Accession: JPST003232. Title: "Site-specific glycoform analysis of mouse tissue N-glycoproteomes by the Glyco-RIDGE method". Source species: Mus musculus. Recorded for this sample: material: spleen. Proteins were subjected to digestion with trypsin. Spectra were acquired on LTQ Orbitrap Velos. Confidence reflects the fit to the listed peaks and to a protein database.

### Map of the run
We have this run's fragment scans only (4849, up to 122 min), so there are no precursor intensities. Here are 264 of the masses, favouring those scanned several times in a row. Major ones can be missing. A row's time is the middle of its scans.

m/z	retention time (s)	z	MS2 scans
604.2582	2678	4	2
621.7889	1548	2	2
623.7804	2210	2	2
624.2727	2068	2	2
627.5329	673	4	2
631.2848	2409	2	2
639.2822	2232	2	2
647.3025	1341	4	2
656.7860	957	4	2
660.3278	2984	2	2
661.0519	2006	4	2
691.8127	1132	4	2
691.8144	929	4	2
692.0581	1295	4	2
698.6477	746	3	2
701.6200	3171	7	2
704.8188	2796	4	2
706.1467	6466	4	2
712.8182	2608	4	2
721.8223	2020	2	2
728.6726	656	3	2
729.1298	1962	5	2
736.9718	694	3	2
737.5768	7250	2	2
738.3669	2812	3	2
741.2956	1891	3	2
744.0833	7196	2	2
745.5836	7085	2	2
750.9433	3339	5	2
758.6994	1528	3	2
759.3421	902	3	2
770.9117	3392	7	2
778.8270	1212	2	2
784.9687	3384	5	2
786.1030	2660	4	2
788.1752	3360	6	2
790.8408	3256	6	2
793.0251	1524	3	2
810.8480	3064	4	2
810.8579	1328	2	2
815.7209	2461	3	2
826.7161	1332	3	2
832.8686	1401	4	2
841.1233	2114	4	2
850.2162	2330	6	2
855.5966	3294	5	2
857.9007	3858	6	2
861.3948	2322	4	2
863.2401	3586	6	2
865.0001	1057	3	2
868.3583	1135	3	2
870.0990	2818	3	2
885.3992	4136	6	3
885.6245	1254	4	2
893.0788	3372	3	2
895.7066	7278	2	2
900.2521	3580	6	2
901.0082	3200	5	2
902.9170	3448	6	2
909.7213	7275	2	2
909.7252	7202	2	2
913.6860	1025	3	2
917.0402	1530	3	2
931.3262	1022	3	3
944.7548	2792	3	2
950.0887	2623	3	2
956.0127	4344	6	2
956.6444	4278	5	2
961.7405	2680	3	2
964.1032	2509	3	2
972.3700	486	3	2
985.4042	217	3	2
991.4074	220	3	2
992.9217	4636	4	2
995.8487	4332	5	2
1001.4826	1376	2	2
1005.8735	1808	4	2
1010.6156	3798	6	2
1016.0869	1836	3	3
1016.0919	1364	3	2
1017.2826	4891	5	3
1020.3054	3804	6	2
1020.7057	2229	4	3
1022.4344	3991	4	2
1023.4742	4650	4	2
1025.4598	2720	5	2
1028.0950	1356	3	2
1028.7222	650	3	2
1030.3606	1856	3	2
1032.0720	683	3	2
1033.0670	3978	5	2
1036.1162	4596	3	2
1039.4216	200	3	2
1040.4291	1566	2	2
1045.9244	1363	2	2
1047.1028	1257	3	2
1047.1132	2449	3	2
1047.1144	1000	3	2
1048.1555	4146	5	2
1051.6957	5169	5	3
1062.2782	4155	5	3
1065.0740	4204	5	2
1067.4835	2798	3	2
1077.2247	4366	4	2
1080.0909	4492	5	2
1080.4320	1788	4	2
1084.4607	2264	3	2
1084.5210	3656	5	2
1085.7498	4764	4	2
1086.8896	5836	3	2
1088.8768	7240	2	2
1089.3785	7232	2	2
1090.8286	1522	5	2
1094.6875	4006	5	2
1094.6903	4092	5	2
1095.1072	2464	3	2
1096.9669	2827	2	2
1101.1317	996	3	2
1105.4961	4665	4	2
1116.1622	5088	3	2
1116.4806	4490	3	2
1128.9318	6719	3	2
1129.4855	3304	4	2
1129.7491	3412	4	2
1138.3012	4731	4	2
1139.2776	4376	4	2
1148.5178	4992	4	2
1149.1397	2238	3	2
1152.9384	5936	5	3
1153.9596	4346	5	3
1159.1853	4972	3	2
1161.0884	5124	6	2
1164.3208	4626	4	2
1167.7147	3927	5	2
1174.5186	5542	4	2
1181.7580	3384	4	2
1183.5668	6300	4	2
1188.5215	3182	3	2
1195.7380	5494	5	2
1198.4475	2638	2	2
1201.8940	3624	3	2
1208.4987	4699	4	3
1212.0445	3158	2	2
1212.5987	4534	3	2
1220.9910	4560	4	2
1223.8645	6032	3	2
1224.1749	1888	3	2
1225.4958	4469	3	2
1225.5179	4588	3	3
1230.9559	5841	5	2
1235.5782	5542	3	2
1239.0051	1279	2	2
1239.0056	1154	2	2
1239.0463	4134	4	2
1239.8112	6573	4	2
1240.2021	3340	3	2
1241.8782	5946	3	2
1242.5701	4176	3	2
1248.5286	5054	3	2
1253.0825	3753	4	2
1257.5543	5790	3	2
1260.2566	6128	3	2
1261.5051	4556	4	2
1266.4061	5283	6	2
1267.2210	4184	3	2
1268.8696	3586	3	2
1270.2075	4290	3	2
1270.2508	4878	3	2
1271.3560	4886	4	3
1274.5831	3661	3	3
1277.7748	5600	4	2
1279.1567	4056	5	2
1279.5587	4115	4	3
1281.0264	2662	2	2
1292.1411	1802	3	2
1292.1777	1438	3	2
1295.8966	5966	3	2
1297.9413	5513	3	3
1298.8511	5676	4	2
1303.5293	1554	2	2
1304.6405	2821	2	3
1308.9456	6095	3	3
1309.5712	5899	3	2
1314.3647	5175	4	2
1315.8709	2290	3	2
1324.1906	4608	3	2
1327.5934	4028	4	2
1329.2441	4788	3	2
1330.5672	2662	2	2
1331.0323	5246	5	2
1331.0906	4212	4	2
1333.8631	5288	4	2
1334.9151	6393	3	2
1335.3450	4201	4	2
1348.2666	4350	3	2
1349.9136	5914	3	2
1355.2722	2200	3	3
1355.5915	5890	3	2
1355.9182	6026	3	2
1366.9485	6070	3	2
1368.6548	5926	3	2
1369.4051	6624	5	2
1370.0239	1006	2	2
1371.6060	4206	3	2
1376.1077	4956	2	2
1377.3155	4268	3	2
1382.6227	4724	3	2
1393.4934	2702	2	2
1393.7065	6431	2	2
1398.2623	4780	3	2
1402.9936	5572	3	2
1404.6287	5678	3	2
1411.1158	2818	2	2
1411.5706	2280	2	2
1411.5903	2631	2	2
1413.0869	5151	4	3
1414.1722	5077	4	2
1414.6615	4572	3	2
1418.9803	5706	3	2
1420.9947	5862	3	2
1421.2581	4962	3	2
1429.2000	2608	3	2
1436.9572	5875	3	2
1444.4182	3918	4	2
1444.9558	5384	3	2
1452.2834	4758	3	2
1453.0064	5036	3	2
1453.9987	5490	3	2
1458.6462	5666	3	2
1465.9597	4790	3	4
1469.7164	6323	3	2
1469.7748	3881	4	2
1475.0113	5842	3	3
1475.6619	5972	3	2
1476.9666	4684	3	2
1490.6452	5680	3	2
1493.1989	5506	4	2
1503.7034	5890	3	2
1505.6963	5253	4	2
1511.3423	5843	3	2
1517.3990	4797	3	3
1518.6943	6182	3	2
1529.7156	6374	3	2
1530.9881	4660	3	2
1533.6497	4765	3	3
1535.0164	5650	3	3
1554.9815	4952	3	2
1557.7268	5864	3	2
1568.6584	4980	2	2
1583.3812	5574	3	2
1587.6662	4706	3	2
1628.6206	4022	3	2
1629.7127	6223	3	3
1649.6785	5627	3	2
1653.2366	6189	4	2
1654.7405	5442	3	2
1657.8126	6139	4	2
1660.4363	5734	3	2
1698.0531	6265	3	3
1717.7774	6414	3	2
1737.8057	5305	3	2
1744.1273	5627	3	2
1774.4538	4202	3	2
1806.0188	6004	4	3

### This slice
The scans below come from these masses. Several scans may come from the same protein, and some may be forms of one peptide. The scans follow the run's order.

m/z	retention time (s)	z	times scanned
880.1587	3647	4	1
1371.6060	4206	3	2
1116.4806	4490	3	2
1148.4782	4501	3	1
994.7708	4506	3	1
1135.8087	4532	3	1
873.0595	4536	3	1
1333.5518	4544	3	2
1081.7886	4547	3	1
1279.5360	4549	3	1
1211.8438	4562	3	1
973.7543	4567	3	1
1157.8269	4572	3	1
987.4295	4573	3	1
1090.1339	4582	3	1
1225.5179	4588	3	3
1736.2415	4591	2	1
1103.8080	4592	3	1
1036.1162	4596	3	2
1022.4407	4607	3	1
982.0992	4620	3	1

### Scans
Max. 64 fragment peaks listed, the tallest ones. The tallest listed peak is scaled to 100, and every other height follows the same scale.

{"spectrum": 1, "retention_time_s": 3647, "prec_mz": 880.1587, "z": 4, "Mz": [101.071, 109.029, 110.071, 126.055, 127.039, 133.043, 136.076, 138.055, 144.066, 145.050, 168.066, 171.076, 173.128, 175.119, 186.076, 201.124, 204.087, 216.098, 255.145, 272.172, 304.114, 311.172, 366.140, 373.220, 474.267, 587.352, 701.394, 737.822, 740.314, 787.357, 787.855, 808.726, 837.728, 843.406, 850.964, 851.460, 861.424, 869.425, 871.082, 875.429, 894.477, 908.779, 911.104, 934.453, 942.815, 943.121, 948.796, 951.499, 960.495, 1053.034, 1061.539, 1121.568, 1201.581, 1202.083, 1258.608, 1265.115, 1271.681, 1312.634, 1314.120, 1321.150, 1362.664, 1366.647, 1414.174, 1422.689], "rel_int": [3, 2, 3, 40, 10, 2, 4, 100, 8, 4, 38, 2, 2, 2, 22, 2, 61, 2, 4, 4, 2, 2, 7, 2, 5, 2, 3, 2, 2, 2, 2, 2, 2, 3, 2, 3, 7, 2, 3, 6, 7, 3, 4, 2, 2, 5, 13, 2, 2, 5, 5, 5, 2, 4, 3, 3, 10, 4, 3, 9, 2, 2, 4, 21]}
Peak annotations: 175.12 (y1) | 272.17 (y2) | 373.22 (y3) | 474.27 (y4) | 587.35 (y5) | 701.39 (y6) | 861.42 (y7) | 960.50 (y8) | 1061.54 (y9) | 1271.68 (y11) | 850.96 (y15^2) | 894.48 (y16^2) | 951.50 (y17^2) | 843.41 (y22^3) | 201.12 (b2) | 740.31 (b6) | 255.15 (y2-NH3) | 311.17 (b3-H2O) | 173.13 (a2) | 138.06 (oxonium HexNAc fragment) | 144.07 (oxonium HexNAc fragment) | 168.07 (oxonium HexNAc-2H2O) | 186.08 (oxonium HexNAc-H2O) | 204.09 (oxonium HexNAc) | 366.14 (oxonium HexHexNAc) | 948.80 (Y1^3) | 1321.15 (Y0^2) | 1422.69 (Y1^2) | 216.10 (int(SQ)) | 101.07 (immonium Q) | 110.07 (immonium H) | 133.04 (immonium C(cam)) | 851.46 (y15^2+i)
Sequence: ISQNC[+57.0215]HNSSSRVPITVC[+57.0215]NLTTPR plus an N-glycan near 876 Da; its composition is open
Confidence: 0.90
Lower-ranked matches: -
Source protein: Ear6 protein (Ear6, Q923L7)

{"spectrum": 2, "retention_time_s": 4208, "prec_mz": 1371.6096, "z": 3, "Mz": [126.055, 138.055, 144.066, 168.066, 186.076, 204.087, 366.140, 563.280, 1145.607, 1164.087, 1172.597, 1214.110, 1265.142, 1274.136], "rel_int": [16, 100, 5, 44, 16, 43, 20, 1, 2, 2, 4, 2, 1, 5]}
Peak annotations: nothing assigned
Sequence: no confident match

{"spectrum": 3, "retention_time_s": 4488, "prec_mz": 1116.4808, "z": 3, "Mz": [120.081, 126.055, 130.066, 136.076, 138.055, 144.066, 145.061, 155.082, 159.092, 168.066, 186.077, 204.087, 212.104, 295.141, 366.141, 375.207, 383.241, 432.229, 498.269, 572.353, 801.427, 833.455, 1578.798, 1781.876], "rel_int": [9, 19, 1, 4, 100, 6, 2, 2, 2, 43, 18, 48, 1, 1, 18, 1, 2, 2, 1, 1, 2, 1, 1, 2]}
Peak annotations: 383.24 (y3) | 498.27 (y4) | 801.43 (y7) | 138.06 (oxonium HexNAc fragment) | 144.07 (oxonium HexNAc fragment) | 168.07 (oxonium HexNAc-2H2O) | 186.08 (oxonium HexNAc-H2O) | 204.09 (oxonium HexNAc) | 366.14 (oxonium HexHexNAc) | 1578.80 (Y0) | 1781.88 (Y1) | 120.08 (immonium F)
Sequence: TNSSFIQGFVDHVK with an N-glycan of about 1769 Da, composition not settled
Confidence: 0.90
Lower-ranked matches: -
Source protein: Prosaposin (Psap, Q61207)

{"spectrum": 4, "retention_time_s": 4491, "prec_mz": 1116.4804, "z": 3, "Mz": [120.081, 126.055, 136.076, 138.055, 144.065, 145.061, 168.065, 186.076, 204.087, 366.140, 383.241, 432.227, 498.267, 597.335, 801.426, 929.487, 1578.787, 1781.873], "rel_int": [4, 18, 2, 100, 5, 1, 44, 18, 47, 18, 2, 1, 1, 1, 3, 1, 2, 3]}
Peak annotations: 383.24 (y3) | 498.27 (y4) | 597.34 (y5) | 801.43 (y7) | 929.49 (y8) | 138.06 (oxonium HexNAc fragment) | 144.07 (oxonium HexNAc fragment) | 168.07 (oxonium HexNAc-2H2O) | 186.08 (oxonium HexNAc-H2O) | 204.09 (oxonium HexNAc) | 366.14 (oxonium HexHexNAc) | 1578.79 (Y0) | 1781.87 (Y1) | 432.23 (int(QGFV)) | 120.08 (immonium F)
Sequence: TNSSFIQGFVDHVK carrying about 1769 Da of N-glycan of unsettled composition
Confidence: 0.90
Lower-ranked matches: -
Source protein: Prosaposin (Psap, Q61207)

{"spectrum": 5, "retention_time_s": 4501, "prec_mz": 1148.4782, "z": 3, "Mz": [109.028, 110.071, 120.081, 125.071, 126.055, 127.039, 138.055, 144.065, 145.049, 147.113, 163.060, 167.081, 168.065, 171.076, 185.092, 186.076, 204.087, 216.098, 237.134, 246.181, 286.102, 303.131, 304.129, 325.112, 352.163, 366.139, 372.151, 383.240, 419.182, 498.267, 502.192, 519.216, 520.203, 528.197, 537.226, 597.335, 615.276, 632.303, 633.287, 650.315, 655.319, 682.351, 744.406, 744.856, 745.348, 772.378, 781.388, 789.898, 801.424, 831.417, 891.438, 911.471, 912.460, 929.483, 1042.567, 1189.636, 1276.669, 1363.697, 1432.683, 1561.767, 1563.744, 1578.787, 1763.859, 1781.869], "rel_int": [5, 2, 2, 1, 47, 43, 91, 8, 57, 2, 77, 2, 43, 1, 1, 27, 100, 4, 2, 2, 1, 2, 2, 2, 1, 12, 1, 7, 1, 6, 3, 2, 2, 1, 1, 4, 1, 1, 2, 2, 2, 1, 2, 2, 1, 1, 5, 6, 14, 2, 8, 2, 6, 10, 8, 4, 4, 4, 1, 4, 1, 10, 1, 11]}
Peak annotations: 147.11 (y1) | 246.18 (y2) | 383.24 (y3) | 498.27 (y4) | 597.34 (y5) | 744.41 (y6) | 801.42 (y7) | 929.48 (y8) | 1042.57 (y9) | 1189.64 (y10) | 1276.67 (y11) | 1363.70 (y12) | 682.35 (y12^2) | 216.10 (b2) | 303.13 (b3) | 537.23 (b5) | 650.32 (b6) | 1432.68 (b13) | 911.47 (y8-H2O) | 912.46 (y8-NH3) | 286.10 (b3-NH3) | 372.15 (b4-H2O) | 519.22 (b5-H2O) | 520.20 (b5-NH3) | 632.30 (b6-H2O) | 633.29 (b6-NH3) | 138.06 (oxonium HexNAc fragment) | 144.07 (oxonium HexNAc fragment) | 168.07 (oxonium HexNAc-2H2O) | 186.08 (oxonium HexNAc-H2O) | 204.09 (oxonium HexNAc) | 366.14 (oxonium HexHexNAc) | 528.20 (oxonium Hex2HexNAc) | 789.90 (Y0^2) | 891.44 (Y1^2) | 1578.79 (Y0) | 1781.87 (Y1) | 237.13 (int(HV)) | 352.16 (int(VDH)) | 110.07 (immonium H) | 120.08 (immonium F)
Sequence: TN[+1864.6342]SSFIQGFVDHVK
Confidence: 0.90
Lower-ranked matches: -
Source protein: Prosaposin (Psap, Q61207)

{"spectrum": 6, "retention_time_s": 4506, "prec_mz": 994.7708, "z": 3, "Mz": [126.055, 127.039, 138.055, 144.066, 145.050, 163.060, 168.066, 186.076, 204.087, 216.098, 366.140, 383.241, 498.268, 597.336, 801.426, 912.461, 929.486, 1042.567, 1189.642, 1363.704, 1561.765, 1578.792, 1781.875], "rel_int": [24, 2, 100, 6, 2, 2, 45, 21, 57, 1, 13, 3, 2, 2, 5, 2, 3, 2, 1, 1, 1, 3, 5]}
Peak annotations: 383.24 (y3) | 498.27 (y4) | 597.34 (y5) | 801.43 (y7) | 929.49 (y8) | 1042.57 (y9) | 1189.64 (y10) | 1363.70 (y12) | 216.10 (b2) | 912.46 (y8-NH3) | 138.06 (oxonium HexNAc fragment) | 144.07 (oxonium HexNAc fragment) | 168.07 (oxonium HexNAc-2H2O) | 186.08 (oxonium HexNAc-H2O) | 204.09 (oxonium HexNAc) | 366.14 (oxonium HexHexNAc) | 1578.79 (Y0) | 1781.88 (Y1)
Sequence: TNSSFIQGFVDHVK, glycosylated (about 1404 Da of glycan, composition uncertain)
Confidence: 0.90
Lower-ranked matches: -
Source protein: Prosaposin (Psap, Q61207)

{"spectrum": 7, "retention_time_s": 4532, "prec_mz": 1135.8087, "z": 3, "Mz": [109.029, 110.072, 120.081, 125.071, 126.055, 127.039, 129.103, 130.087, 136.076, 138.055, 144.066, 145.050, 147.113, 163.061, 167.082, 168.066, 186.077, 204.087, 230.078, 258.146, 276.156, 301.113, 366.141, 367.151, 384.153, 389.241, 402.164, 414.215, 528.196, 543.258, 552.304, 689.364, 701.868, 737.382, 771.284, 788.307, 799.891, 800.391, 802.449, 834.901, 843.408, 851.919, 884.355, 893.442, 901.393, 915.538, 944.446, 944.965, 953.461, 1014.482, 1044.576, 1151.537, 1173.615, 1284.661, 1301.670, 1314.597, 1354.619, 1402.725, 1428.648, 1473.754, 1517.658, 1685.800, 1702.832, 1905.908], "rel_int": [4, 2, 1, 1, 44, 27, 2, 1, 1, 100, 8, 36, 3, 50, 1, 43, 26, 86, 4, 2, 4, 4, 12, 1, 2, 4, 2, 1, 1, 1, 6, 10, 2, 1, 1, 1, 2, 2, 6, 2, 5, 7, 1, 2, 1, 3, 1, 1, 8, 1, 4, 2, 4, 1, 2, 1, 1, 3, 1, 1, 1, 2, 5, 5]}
Peak annotations: 147.11 (y1) | 276.16 (y2) | 389.24 (y3) | 552.30 (y4) | 689.36 (y5) | 802.45 (y6) | 915.54 (y7) | 1044.58 (y8) | 1173.62 (y9) | 1301.67 (y10) | 1402.73 (y11) | 701.87 (y11^2) | 1473.75 (y12) | 737.38 (y12^2) | 230.08 (b2) | 301.11 (b3) | 402.16 (b4) | 788.31 (b7) | 901.39 (b8) | 1014.48 (b9) | 1151.54 (b10) | 1314.60 (b11) | 129.10 (y1-H2O) | 130.09 (y1-NH3) | 258.15 (y2-H2O) | 1284.66 (y10-NH3) | 384.15 (b4-H2O) | 771.28 (b7-NH3) | 138.06 (oxonium HexNAc fragment) | 144.07 (oxonium HexNAc fragment) | 168.07 (oxonium HexNAc-2H2O) | 186.08 (oxonium HexNAc-H2O) | 204.09 (oxonium HexNAc) | 366.14 (oxonium HexHexNAc) | 528.20 (oxonium Hex2HexNAc) | 851.92 (Y0^2) | 953.46 (Y1^2) | 1702.83 (Y0) | 1905.91 (Y1) | 414.22 (int(LHY)) | 543.26 (int(HYLE)) | 110.07 (immonium H) | 136.08 (immonium Y)
Sequence: DN[+1702.5813]ATQEEILHYLEK
Confidence: 0.90
Lower-ranked matches: -
Source protein: Prosaposin (Psap, Q61207)

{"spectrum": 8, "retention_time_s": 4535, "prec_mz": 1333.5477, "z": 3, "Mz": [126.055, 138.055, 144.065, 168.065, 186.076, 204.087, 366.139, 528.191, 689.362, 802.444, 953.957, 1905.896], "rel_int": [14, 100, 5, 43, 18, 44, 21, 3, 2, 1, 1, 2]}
Peak annotations: nothing assigned
Sequence: none found

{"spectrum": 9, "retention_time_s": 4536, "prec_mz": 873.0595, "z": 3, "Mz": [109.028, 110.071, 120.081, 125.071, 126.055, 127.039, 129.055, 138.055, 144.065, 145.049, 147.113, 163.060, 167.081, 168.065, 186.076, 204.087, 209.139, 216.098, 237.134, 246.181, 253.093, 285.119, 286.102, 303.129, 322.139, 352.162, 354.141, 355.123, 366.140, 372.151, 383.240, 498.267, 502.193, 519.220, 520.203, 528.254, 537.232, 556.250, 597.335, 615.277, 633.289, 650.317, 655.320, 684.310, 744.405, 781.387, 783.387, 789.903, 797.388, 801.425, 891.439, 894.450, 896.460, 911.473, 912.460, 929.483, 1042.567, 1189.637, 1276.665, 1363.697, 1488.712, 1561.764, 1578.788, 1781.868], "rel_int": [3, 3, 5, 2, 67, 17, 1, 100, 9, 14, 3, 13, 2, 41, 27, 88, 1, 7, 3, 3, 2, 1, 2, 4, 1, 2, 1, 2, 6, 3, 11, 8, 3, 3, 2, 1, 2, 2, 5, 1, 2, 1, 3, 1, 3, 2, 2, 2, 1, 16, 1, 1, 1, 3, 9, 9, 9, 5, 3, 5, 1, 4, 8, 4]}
Peak annotations: 147.11 (y1) | 246.18 (y2) | 383.24 (y3) | 498.27 (y4) | 597.34 (y5) | 744.41 (y6) | 801.43 (y7) | 929.48 (y8) | 1042.57 (y9) | 1189.64 (y10) | 1276.67 (y11) | 1363.70 (y12) | 216.10 (b2) | 303.13 (b3) | 537.23 (b5) | 650.32 (b6) | 911.47 (y8-H2O) | 912.46 (y8-NH3) | 285.12 (b3-H2O) | 286.10 (b3-NH3) | 372.15 (b4-H2O) | 519.22 (b5-H2O) | 520.20 (b5-NH3) | 633.29 (b6-NH3) | 138.06 (oxonium HexNAc fragment) | 144.07 (oxonium HexNAc fragment) | 168.07 (oxonium HexNAc-2H2O) | 186.08 (oxonium HexNAc-H2O) | 204.09 (oxonium HexNAc) | 366.14 (oxonium HexHexNAc) | 789.90 (Y0^2) | 891.44 (Y1^2) | 1578.79 (Y0) | 1781.87 (Y1) | 209.14 (int(HV-CO)) | 237.13 (int(HV)) | 253.09 (int(DH)) | 322.14 (int(SSF)) | 352.16 (int(VDH)) | 110.07 (immonium H) | 120.08 (immonium F)
Sequence: TNSSFIQGFVDHVK with an N-glycan of about 1038 Da, composition not settled
Confidence: 0.90
Lower-ranked matches: -
Source protein: Prosaposin (Psap, Q61207)

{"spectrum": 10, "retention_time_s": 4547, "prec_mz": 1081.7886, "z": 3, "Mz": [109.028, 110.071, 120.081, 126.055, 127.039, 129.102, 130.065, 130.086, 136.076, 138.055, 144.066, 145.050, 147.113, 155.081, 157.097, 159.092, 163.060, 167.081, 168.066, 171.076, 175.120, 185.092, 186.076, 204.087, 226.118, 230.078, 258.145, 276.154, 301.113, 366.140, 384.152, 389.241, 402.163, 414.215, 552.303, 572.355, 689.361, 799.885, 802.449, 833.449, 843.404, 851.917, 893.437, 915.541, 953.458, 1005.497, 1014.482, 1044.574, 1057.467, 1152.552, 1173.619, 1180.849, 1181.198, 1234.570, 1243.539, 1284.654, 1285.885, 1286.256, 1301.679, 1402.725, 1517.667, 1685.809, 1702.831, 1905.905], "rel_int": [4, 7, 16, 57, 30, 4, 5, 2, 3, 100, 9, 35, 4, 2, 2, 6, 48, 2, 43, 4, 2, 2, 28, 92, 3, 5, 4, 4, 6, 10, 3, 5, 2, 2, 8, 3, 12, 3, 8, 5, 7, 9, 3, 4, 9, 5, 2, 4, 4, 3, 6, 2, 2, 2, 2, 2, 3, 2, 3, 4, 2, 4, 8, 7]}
Peak annotations: 147.11 (y1) | 276.15 (y2) | 389.24 (y3) | 552.30 (y4) | 689.36 (y5) | 802.45 (y6) | 915.54 (y7) | 1044.57 (y8) | 1173.62 (y9) | 1301.68 (y10) | 1402.73 (y11) | 230.08 (b2) | 301.11 (b3) | 402.16 (b4) | 1014.48 (b9) | 129.10 (y1-H2O) | 130.09 (y1-NH3) | 258.15 (y2-H2O) | 1284.65 (y10-NH3) | 384.15 (b4-H2O) | 138.06 (oxonium HexNAc fragment) | 144.07 (oxonium HexNAc fragment) | 168.07 (oxonium HexNAc-2H2O) | 186.08 (oxonium HexNAc-H2O) | 204.09 (oxonium HexNAc) | 366.14 (oxonium HexHexNAc) | 851.92 (Y0^2) | 953.46 (Y1^2) | 1702.83 (Y0) | 1905.91 (Y1) | 414.22 (int(LHY)) | 110.07 (immonium H) | 136.08 (immonium Y)
Sequence: DN[+1540.5285]ATQEEILHYLEK
Confidence: 0.90
Lower-ranked matches: -
Source protein: Prosaposin (Psap, Q61207)

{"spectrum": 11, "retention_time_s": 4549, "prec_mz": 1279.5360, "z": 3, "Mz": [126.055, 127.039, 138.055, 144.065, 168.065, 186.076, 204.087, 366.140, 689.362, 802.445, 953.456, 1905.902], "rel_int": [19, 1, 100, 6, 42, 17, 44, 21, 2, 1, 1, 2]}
Peak annotations: nothing assigned
Sequence: unidentified

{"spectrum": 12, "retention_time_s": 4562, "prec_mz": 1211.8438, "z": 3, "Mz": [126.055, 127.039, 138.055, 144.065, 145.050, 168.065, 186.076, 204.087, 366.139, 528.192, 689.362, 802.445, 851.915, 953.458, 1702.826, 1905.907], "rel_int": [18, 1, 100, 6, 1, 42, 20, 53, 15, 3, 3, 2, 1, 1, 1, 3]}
Peak annotations: nothing assigned
Sequence: not identified

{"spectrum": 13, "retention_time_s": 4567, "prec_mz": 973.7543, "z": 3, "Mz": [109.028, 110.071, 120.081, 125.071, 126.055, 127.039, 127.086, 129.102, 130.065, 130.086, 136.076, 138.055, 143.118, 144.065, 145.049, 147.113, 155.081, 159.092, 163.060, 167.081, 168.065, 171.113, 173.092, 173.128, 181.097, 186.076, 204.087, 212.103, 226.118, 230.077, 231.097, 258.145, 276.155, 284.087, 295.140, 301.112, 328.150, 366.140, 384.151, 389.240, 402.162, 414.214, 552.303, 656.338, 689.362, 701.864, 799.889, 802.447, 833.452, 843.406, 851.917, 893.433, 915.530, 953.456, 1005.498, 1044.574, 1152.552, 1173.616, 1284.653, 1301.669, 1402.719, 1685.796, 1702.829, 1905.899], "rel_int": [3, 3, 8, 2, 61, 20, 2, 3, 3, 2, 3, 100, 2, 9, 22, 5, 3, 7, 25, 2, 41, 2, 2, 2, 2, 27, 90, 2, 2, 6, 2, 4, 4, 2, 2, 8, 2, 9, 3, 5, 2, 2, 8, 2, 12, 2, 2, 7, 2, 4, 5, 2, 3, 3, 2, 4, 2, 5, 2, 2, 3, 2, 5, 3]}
Peak annotations: 147.11 (y1) | 276.16 (y2) | 389.24 (y3) | 552.30 (y4) | 689.36 (y5) | 802.45 (y6) | 915.53 (y7) | 1044.57 (y8) | 1173.62 (y9) | 1301.67 (y10) | 1402.72 (y11) | 701.86 (y11^2) | 230.08 (b2) | 301.11 (b3) | 402.16 (b4) | 129.10 (y1-H2O) | 130.09 (y1-NH3) | 258.15 (y2-H2O) | 1284.65 (y10-NH3) | 284.09 (b3-NH3) | 384.15 (b4-H2O) | 138.06 (oxonium HexNAc fragment) | 144.07 (oxonium HexNAc fragment) | 168.07 (oxonium HexNAc-2H2O) | 186.08 (oxonium HexNAc-H2O) | 204.09 (oxonium HexNAc) | 366.14 (oxonium HexHexNAc) | 851.92 (Y0^2) | 953.46 (Y1^2) | 1702.83 (Y0) | 1905.90 (Y1) | 155.08 (int(AT-H2O)) | 173.09 (int(AT)) | 414.21 (int(LHY)) | 110.07 (immonium H) | 136.08 (immonium Y)
Sequence: DN[+1216.4229]ATQEEILHYLEK
Confidence: 0.90
Lower-ranked matches: -
Source protein: Prosaposin (Psap, Q61207)

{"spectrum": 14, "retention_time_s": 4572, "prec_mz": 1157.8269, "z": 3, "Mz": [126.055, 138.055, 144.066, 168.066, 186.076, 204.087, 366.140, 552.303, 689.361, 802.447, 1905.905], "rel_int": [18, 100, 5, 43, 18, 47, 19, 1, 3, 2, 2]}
Peak annotations: nothing assigned
Sequence: none found

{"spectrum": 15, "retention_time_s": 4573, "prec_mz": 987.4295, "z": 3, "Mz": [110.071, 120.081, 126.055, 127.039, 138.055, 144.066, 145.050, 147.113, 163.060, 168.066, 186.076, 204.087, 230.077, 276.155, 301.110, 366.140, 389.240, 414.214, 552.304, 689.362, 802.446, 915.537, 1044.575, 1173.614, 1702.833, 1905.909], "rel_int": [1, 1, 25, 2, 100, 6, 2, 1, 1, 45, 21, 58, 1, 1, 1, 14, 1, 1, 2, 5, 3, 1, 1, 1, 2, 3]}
Peak annotations: 147.11 (y1) | 276.16 (y2) | 389.24 (y3) | 552.30 (y4) | 689.36 (y5) | 802.45 (y6) | 915.54 (y7) | 1044.58 (y8) | 1173.61 (y9) | 230.08 (b2) | 138.06 (oxonium HexNAc fragment) | 144.07 (oxonium HexNAc fragment) | 168.07 (oxonium HexNAc-2H2O) | 186.08 (oxonium HexNAc-H2O) | 204.09 (oxonium HexNAc) | 366.14 (oxonium HexHexNAc) | 1702.83 (Y0) | 1905.91 (Y1) | 414.21 (int(LHY)) | 110.07 (immonium H)
Sequence: DN[+1257.4494]ATQEEILHYLEK
Confidence: 0.90
Lower-ranked matches: -
Source protein: Prosaposin (Psap, Q61207)

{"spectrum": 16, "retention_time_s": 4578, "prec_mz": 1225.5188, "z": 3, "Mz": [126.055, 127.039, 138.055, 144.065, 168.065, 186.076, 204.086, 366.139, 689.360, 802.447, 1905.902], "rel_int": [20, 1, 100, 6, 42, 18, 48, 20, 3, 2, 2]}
Peak annotations: nothing assigned
Sequence: unassigned

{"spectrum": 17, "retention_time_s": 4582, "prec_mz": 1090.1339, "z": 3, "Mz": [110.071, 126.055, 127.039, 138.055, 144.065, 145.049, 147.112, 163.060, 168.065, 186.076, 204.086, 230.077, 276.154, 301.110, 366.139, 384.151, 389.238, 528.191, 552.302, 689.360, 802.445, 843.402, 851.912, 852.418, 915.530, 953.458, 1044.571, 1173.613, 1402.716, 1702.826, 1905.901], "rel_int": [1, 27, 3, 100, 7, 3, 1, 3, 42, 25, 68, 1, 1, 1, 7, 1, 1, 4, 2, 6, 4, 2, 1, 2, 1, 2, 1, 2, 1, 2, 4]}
Peak annotations: 147.11 (y1) | 276.15 (y2) | 389.24 (y3) | 552.30 (y4) | 689.36 (y5) | 802.45 (y6) | 915.53 (y7) | 1044.57 (y8) | 1173.61 (y9) | 1402.72 (y11) | 230.08 (b2) | 301.11 (b3) | 384.15 (b4-H2O) | 138.06 (oxonium HexNAc fragment) | 144.07 (oxonium HexNAc fragment) | 168.07 (oxonium HexNAc-2H2O) | 186.08 (oxonium HexNAc-H2O) | 204.09 (oxonium HexNAc) | 366.14 (oxonium HexHexNAc) | 528.19 (oxonium Hex2HexNAc) | 851.91 (Y0^2) | 953.46 (Y1^2) | 1702.83 (Y0) | 1905.90 (Y1) | 110.07 (immonium H) | 852.42 (Y0^2+i)
Sequence: DNATQEEILHYLEK, glycosylated (about 1566 Da of glycan, composition uncertain)
Confidence: 0.90
Lower-ranked matches: -
Source protein: Prosaposin (Psap, Q61207)

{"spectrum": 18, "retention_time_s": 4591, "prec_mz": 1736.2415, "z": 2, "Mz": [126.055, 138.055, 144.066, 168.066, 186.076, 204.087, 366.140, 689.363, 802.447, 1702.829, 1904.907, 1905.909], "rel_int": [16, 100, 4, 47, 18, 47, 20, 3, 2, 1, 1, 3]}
Peak annotations: nothing assigned
Sequence: no peptide assigned

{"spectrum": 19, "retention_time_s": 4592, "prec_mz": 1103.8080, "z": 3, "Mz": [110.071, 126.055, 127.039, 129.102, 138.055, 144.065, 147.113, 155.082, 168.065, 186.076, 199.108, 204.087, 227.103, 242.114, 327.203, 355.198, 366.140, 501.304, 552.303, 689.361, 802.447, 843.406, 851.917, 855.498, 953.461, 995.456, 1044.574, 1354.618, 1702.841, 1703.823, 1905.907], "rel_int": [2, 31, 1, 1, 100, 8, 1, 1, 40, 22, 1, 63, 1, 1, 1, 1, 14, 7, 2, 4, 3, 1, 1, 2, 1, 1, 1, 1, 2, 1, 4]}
Peak annotations: 147.11 (y1) | 552.30 (y4) | 689.36 (y5) | 802.45 (y6) | 1044.57 (y8) | 129.10 (y1-H2O) | 138.06 (oxonium HexNAc fragment) | 144.07 (oxonium HexNAc fragment) | 168.07 (oxonium HexNAc-2H2O) | 186.08 (oxonium HexNAc-H2O) | 204.09 (oxonium HexNAc) | 366.14 (oxonium HexHexNAc) | 851.92 (Y0^2) | 953.46 (Y1^2) | 1702.84 (Y0) | 1905.91 (Y1) | 110.07 (immonium H)
Sequence: DNATQEEILHYLEK with an N-glycan of about 1607 Da, composition not settled
Confidence: 0.90
Lower-ranked matches: -
Source protein: Prosaposin (Psap, Q61207)

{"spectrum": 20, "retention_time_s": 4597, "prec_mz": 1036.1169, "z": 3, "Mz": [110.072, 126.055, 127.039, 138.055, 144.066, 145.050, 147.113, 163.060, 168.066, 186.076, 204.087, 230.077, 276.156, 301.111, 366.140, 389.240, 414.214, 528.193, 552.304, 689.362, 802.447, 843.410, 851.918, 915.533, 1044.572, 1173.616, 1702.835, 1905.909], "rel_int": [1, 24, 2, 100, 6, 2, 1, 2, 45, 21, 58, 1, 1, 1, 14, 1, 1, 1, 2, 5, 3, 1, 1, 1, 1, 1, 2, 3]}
Peak annotations: 147.11 (y1) | 276.16 (y2) | 389.24 (y3) | 552.30 (y4) | 689.36 (y5) | 802.45 (y6) | 915.53 (y7) | 1044.57 (y8) | 1173.62 (y9) | 230.08 (b2) | 138.06 (oxonium HexNAc fragment) | 144.07 (oxonium HexNAc fragment) | 168.07 (oxonium HexNAc-2H2O) | 186.08 (oxonium HexNAc-H2O) | 204.09 (oxonium HexNAc) | 366.14 (oxonium HexHexNAc) | 528.19 (oxonium Hex2HexNAc) | 851.92 (Y0^2) | 1702.84 (Y0) | 1905.91 (Y1) | 414.21 (int(LHY)) | 110.07 (immonium H)
Sequence: DNATQEEILHYLEK plus an N-glycan near 1404 Da; its composition is open
Confidence: 0.90
Lower-ranked matches: -
Source protein: Prosaposin (Psap, Q61207)

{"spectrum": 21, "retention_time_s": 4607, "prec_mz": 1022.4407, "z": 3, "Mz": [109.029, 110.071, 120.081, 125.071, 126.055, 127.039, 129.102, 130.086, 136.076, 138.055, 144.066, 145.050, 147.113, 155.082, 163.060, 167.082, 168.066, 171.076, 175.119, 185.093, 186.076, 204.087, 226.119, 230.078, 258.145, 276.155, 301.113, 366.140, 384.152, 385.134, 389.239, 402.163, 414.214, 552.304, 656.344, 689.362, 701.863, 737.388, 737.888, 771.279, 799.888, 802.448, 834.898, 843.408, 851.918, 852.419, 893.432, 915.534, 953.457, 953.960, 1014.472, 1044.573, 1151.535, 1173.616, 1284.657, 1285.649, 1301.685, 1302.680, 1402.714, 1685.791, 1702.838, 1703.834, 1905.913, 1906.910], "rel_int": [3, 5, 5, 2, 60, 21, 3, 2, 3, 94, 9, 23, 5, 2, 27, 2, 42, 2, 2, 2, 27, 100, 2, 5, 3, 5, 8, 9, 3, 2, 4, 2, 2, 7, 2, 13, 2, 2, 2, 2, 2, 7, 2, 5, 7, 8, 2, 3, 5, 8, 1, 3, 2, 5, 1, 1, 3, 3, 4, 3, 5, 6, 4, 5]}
Peak annotations: 147.11 (y1) | 276.16 (y2) | 389.24 (y3) | 552.30 (y4) | 689.36 (y5) | 802.45 (y6) | 915.53 (y7) | 1044.57 (y8) | 1173.62 (y9) | 1301.69 (y10) | 1402.71 (y11) | 701.86 (y11^2) | 737.39 (y12^2) | 230.08 (b2) | 301.11 (b3) | 402.16 (b4) | 1014.47 (b9) | 1151.54 (b10) | 129.10 (y1-H2O) | 130.09 (y1-NH3) | 258.15 (y2-H2O) | 1284.66 (y10-NH3) | 384.15 (b4-H2O) | 385.13 (b4-NH3) | 771.28 (b7-NH3) | 138.06 (oxonium HexNAc fragment) | 144.07 (oxonium HexNAc fragment) | 168.07 (oxonium HexNAc-2H2O) | 186.08 (oxonium HexNAc-H2O) | 204.09 (oxonium HexNAc) | 366.14 (oxonium HexHexNAc) | 851.92 (Y0^2) | 953.46 (Y1^2) | 1702.84 (Y0) | 1905.91 (Y1) | 414.21 (int(LHY)) | 110.07 (immonium H) | 136.08 (immonium Y) | 737.89 (y12^2+i) | 852.42 (Y0^2+i) | 953.96 (Y1^2+i) | 1302.68 (y10+i) | 1703.83 (Y0+i) | 1906.91 (Y1+i)
Sequence: DNATQEEILHYLEK carrying about 1362 Da of N-glycan of unsettled composition
Confidence: 0.90
Lower-ranked matches: -
Source protein: Prosaposin (Psap, Q61207)

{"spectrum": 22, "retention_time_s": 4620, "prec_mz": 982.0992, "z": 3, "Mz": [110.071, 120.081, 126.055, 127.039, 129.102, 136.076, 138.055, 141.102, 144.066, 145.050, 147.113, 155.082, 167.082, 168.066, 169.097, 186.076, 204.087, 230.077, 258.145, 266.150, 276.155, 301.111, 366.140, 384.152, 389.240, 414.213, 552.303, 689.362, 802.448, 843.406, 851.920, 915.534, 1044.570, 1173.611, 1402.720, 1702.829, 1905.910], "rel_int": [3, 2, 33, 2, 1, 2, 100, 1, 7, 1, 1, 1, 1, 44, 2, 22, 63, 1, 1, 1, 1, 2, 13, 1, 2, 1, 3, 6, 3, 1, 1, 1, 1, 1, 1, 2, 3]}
Peak annotations: 147.11 (y1) | 276.16 (y2) | 389.24 (y3) | 552.30 (y4) | 689.36 (y5) | 802.45 (y6) | 915.53 (y7) | 1044.57 (y8) | 1173.61 (y9) | 1402.72 (y11) | 230.08 (b2) | 301.11 (b3) | 129.10 (y1-H2O) | 258.15 (y2-H2O) | 384.15 (b4-H2O) | 138.06 (oxonium HexNAc fragment) | 144.07 (oxonium HexNAc fragment) | 168.07 (oxonium HexNAc-2H2O) | 186.08 (oxonium HexNAc-H2O) | 204.09 (oxonium HexNAc) | 366.14 (oxonium HexHexNAc) | 851.92 (Y0^2) | 1702.83 (Y0) | 1905.91 (Y1) | 414.21 (int(LHY)) | 110.07 (immonium H) | 136.08 (immonium Y)
Sequence: DNATQEEILHYLEK carrying about 1241 Da of N-glycan of unsettled composition
Confidence: 0.90
Lower-ranked matches: -
Source protein: Prosaposin (Psap, Q61207)

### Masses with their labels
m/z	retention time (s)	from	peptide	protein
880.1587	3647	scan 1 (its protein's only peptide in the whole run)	ISQNC[+57.0215]HNSSSRVPITVC[+57.0215]NLTTPR with an N-glycan of about 876 Da, composition not settled	Ear6 (rests on one peptide)
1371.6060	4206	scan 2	unassigned	-
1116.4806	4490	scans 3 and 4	TNSSFIQGFVDHVK with an N-glycan of about 1769 Da, composition not settled	Psap
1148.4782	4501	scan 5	TN[+1864.6342]SSFIQGFVDHVK	Psap
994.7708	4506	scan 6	TNSSFIQGFVDHVK carrying about 1404 Da of N-glycan of unsettled composition	Psap
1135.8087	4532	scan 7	DN[+1702.5813]ATQEEILHYLEK	Psap
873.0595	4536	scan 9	TNSSFIQGFVDHVK plus an N-glycan near 1038 Da; its composition is open	Psap
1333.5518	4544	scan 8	unassigned	-
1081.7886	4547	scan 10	DN[+1540.5285]ATQEEILHYLEK	Psap
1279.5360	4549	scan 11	unassigned	-
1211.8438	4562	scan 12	unassigned	-
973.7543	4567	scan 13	DN[+1216.4229]ATQEEILHYLEK	Psap
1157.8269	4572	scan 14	unassigned	-
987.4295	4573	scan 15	DN[+1257.4494]ATQEEILHYLEK	Psap
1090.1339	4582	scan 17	DNATQEEILHYLEK with an N-glycan of about 1566 Da, composition not settled	Psap
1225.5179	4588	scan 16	unassigned	-
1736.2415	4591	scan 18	unassigned	-
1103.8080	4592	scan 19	DNATQEEILHYLEK carrying about 1607 Da of N-glycan of unsettled composition	Psap
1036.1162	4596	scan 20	DNATQEEILHYLEK with an N-glycan of about 1404 Da, composition not settled	Psap
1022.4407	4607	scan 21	DNATQEEILHYLEK plus an N-glycan near 1362 Da; its composition is open	Psap
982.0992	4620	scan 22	DNATQEEILHYLEK with an N-glycan of about 1241 Da, composition not settled	Psap

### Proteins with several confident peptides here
- Scans 3, 4, 5, 6, 7, 9, 10, 13, 15, 17, 19, 20, 21 and 22: 2 peptides of Prosaposin (Psap, Q61207). These scans cover residues 79-92 and 213-226 of its 557 residues.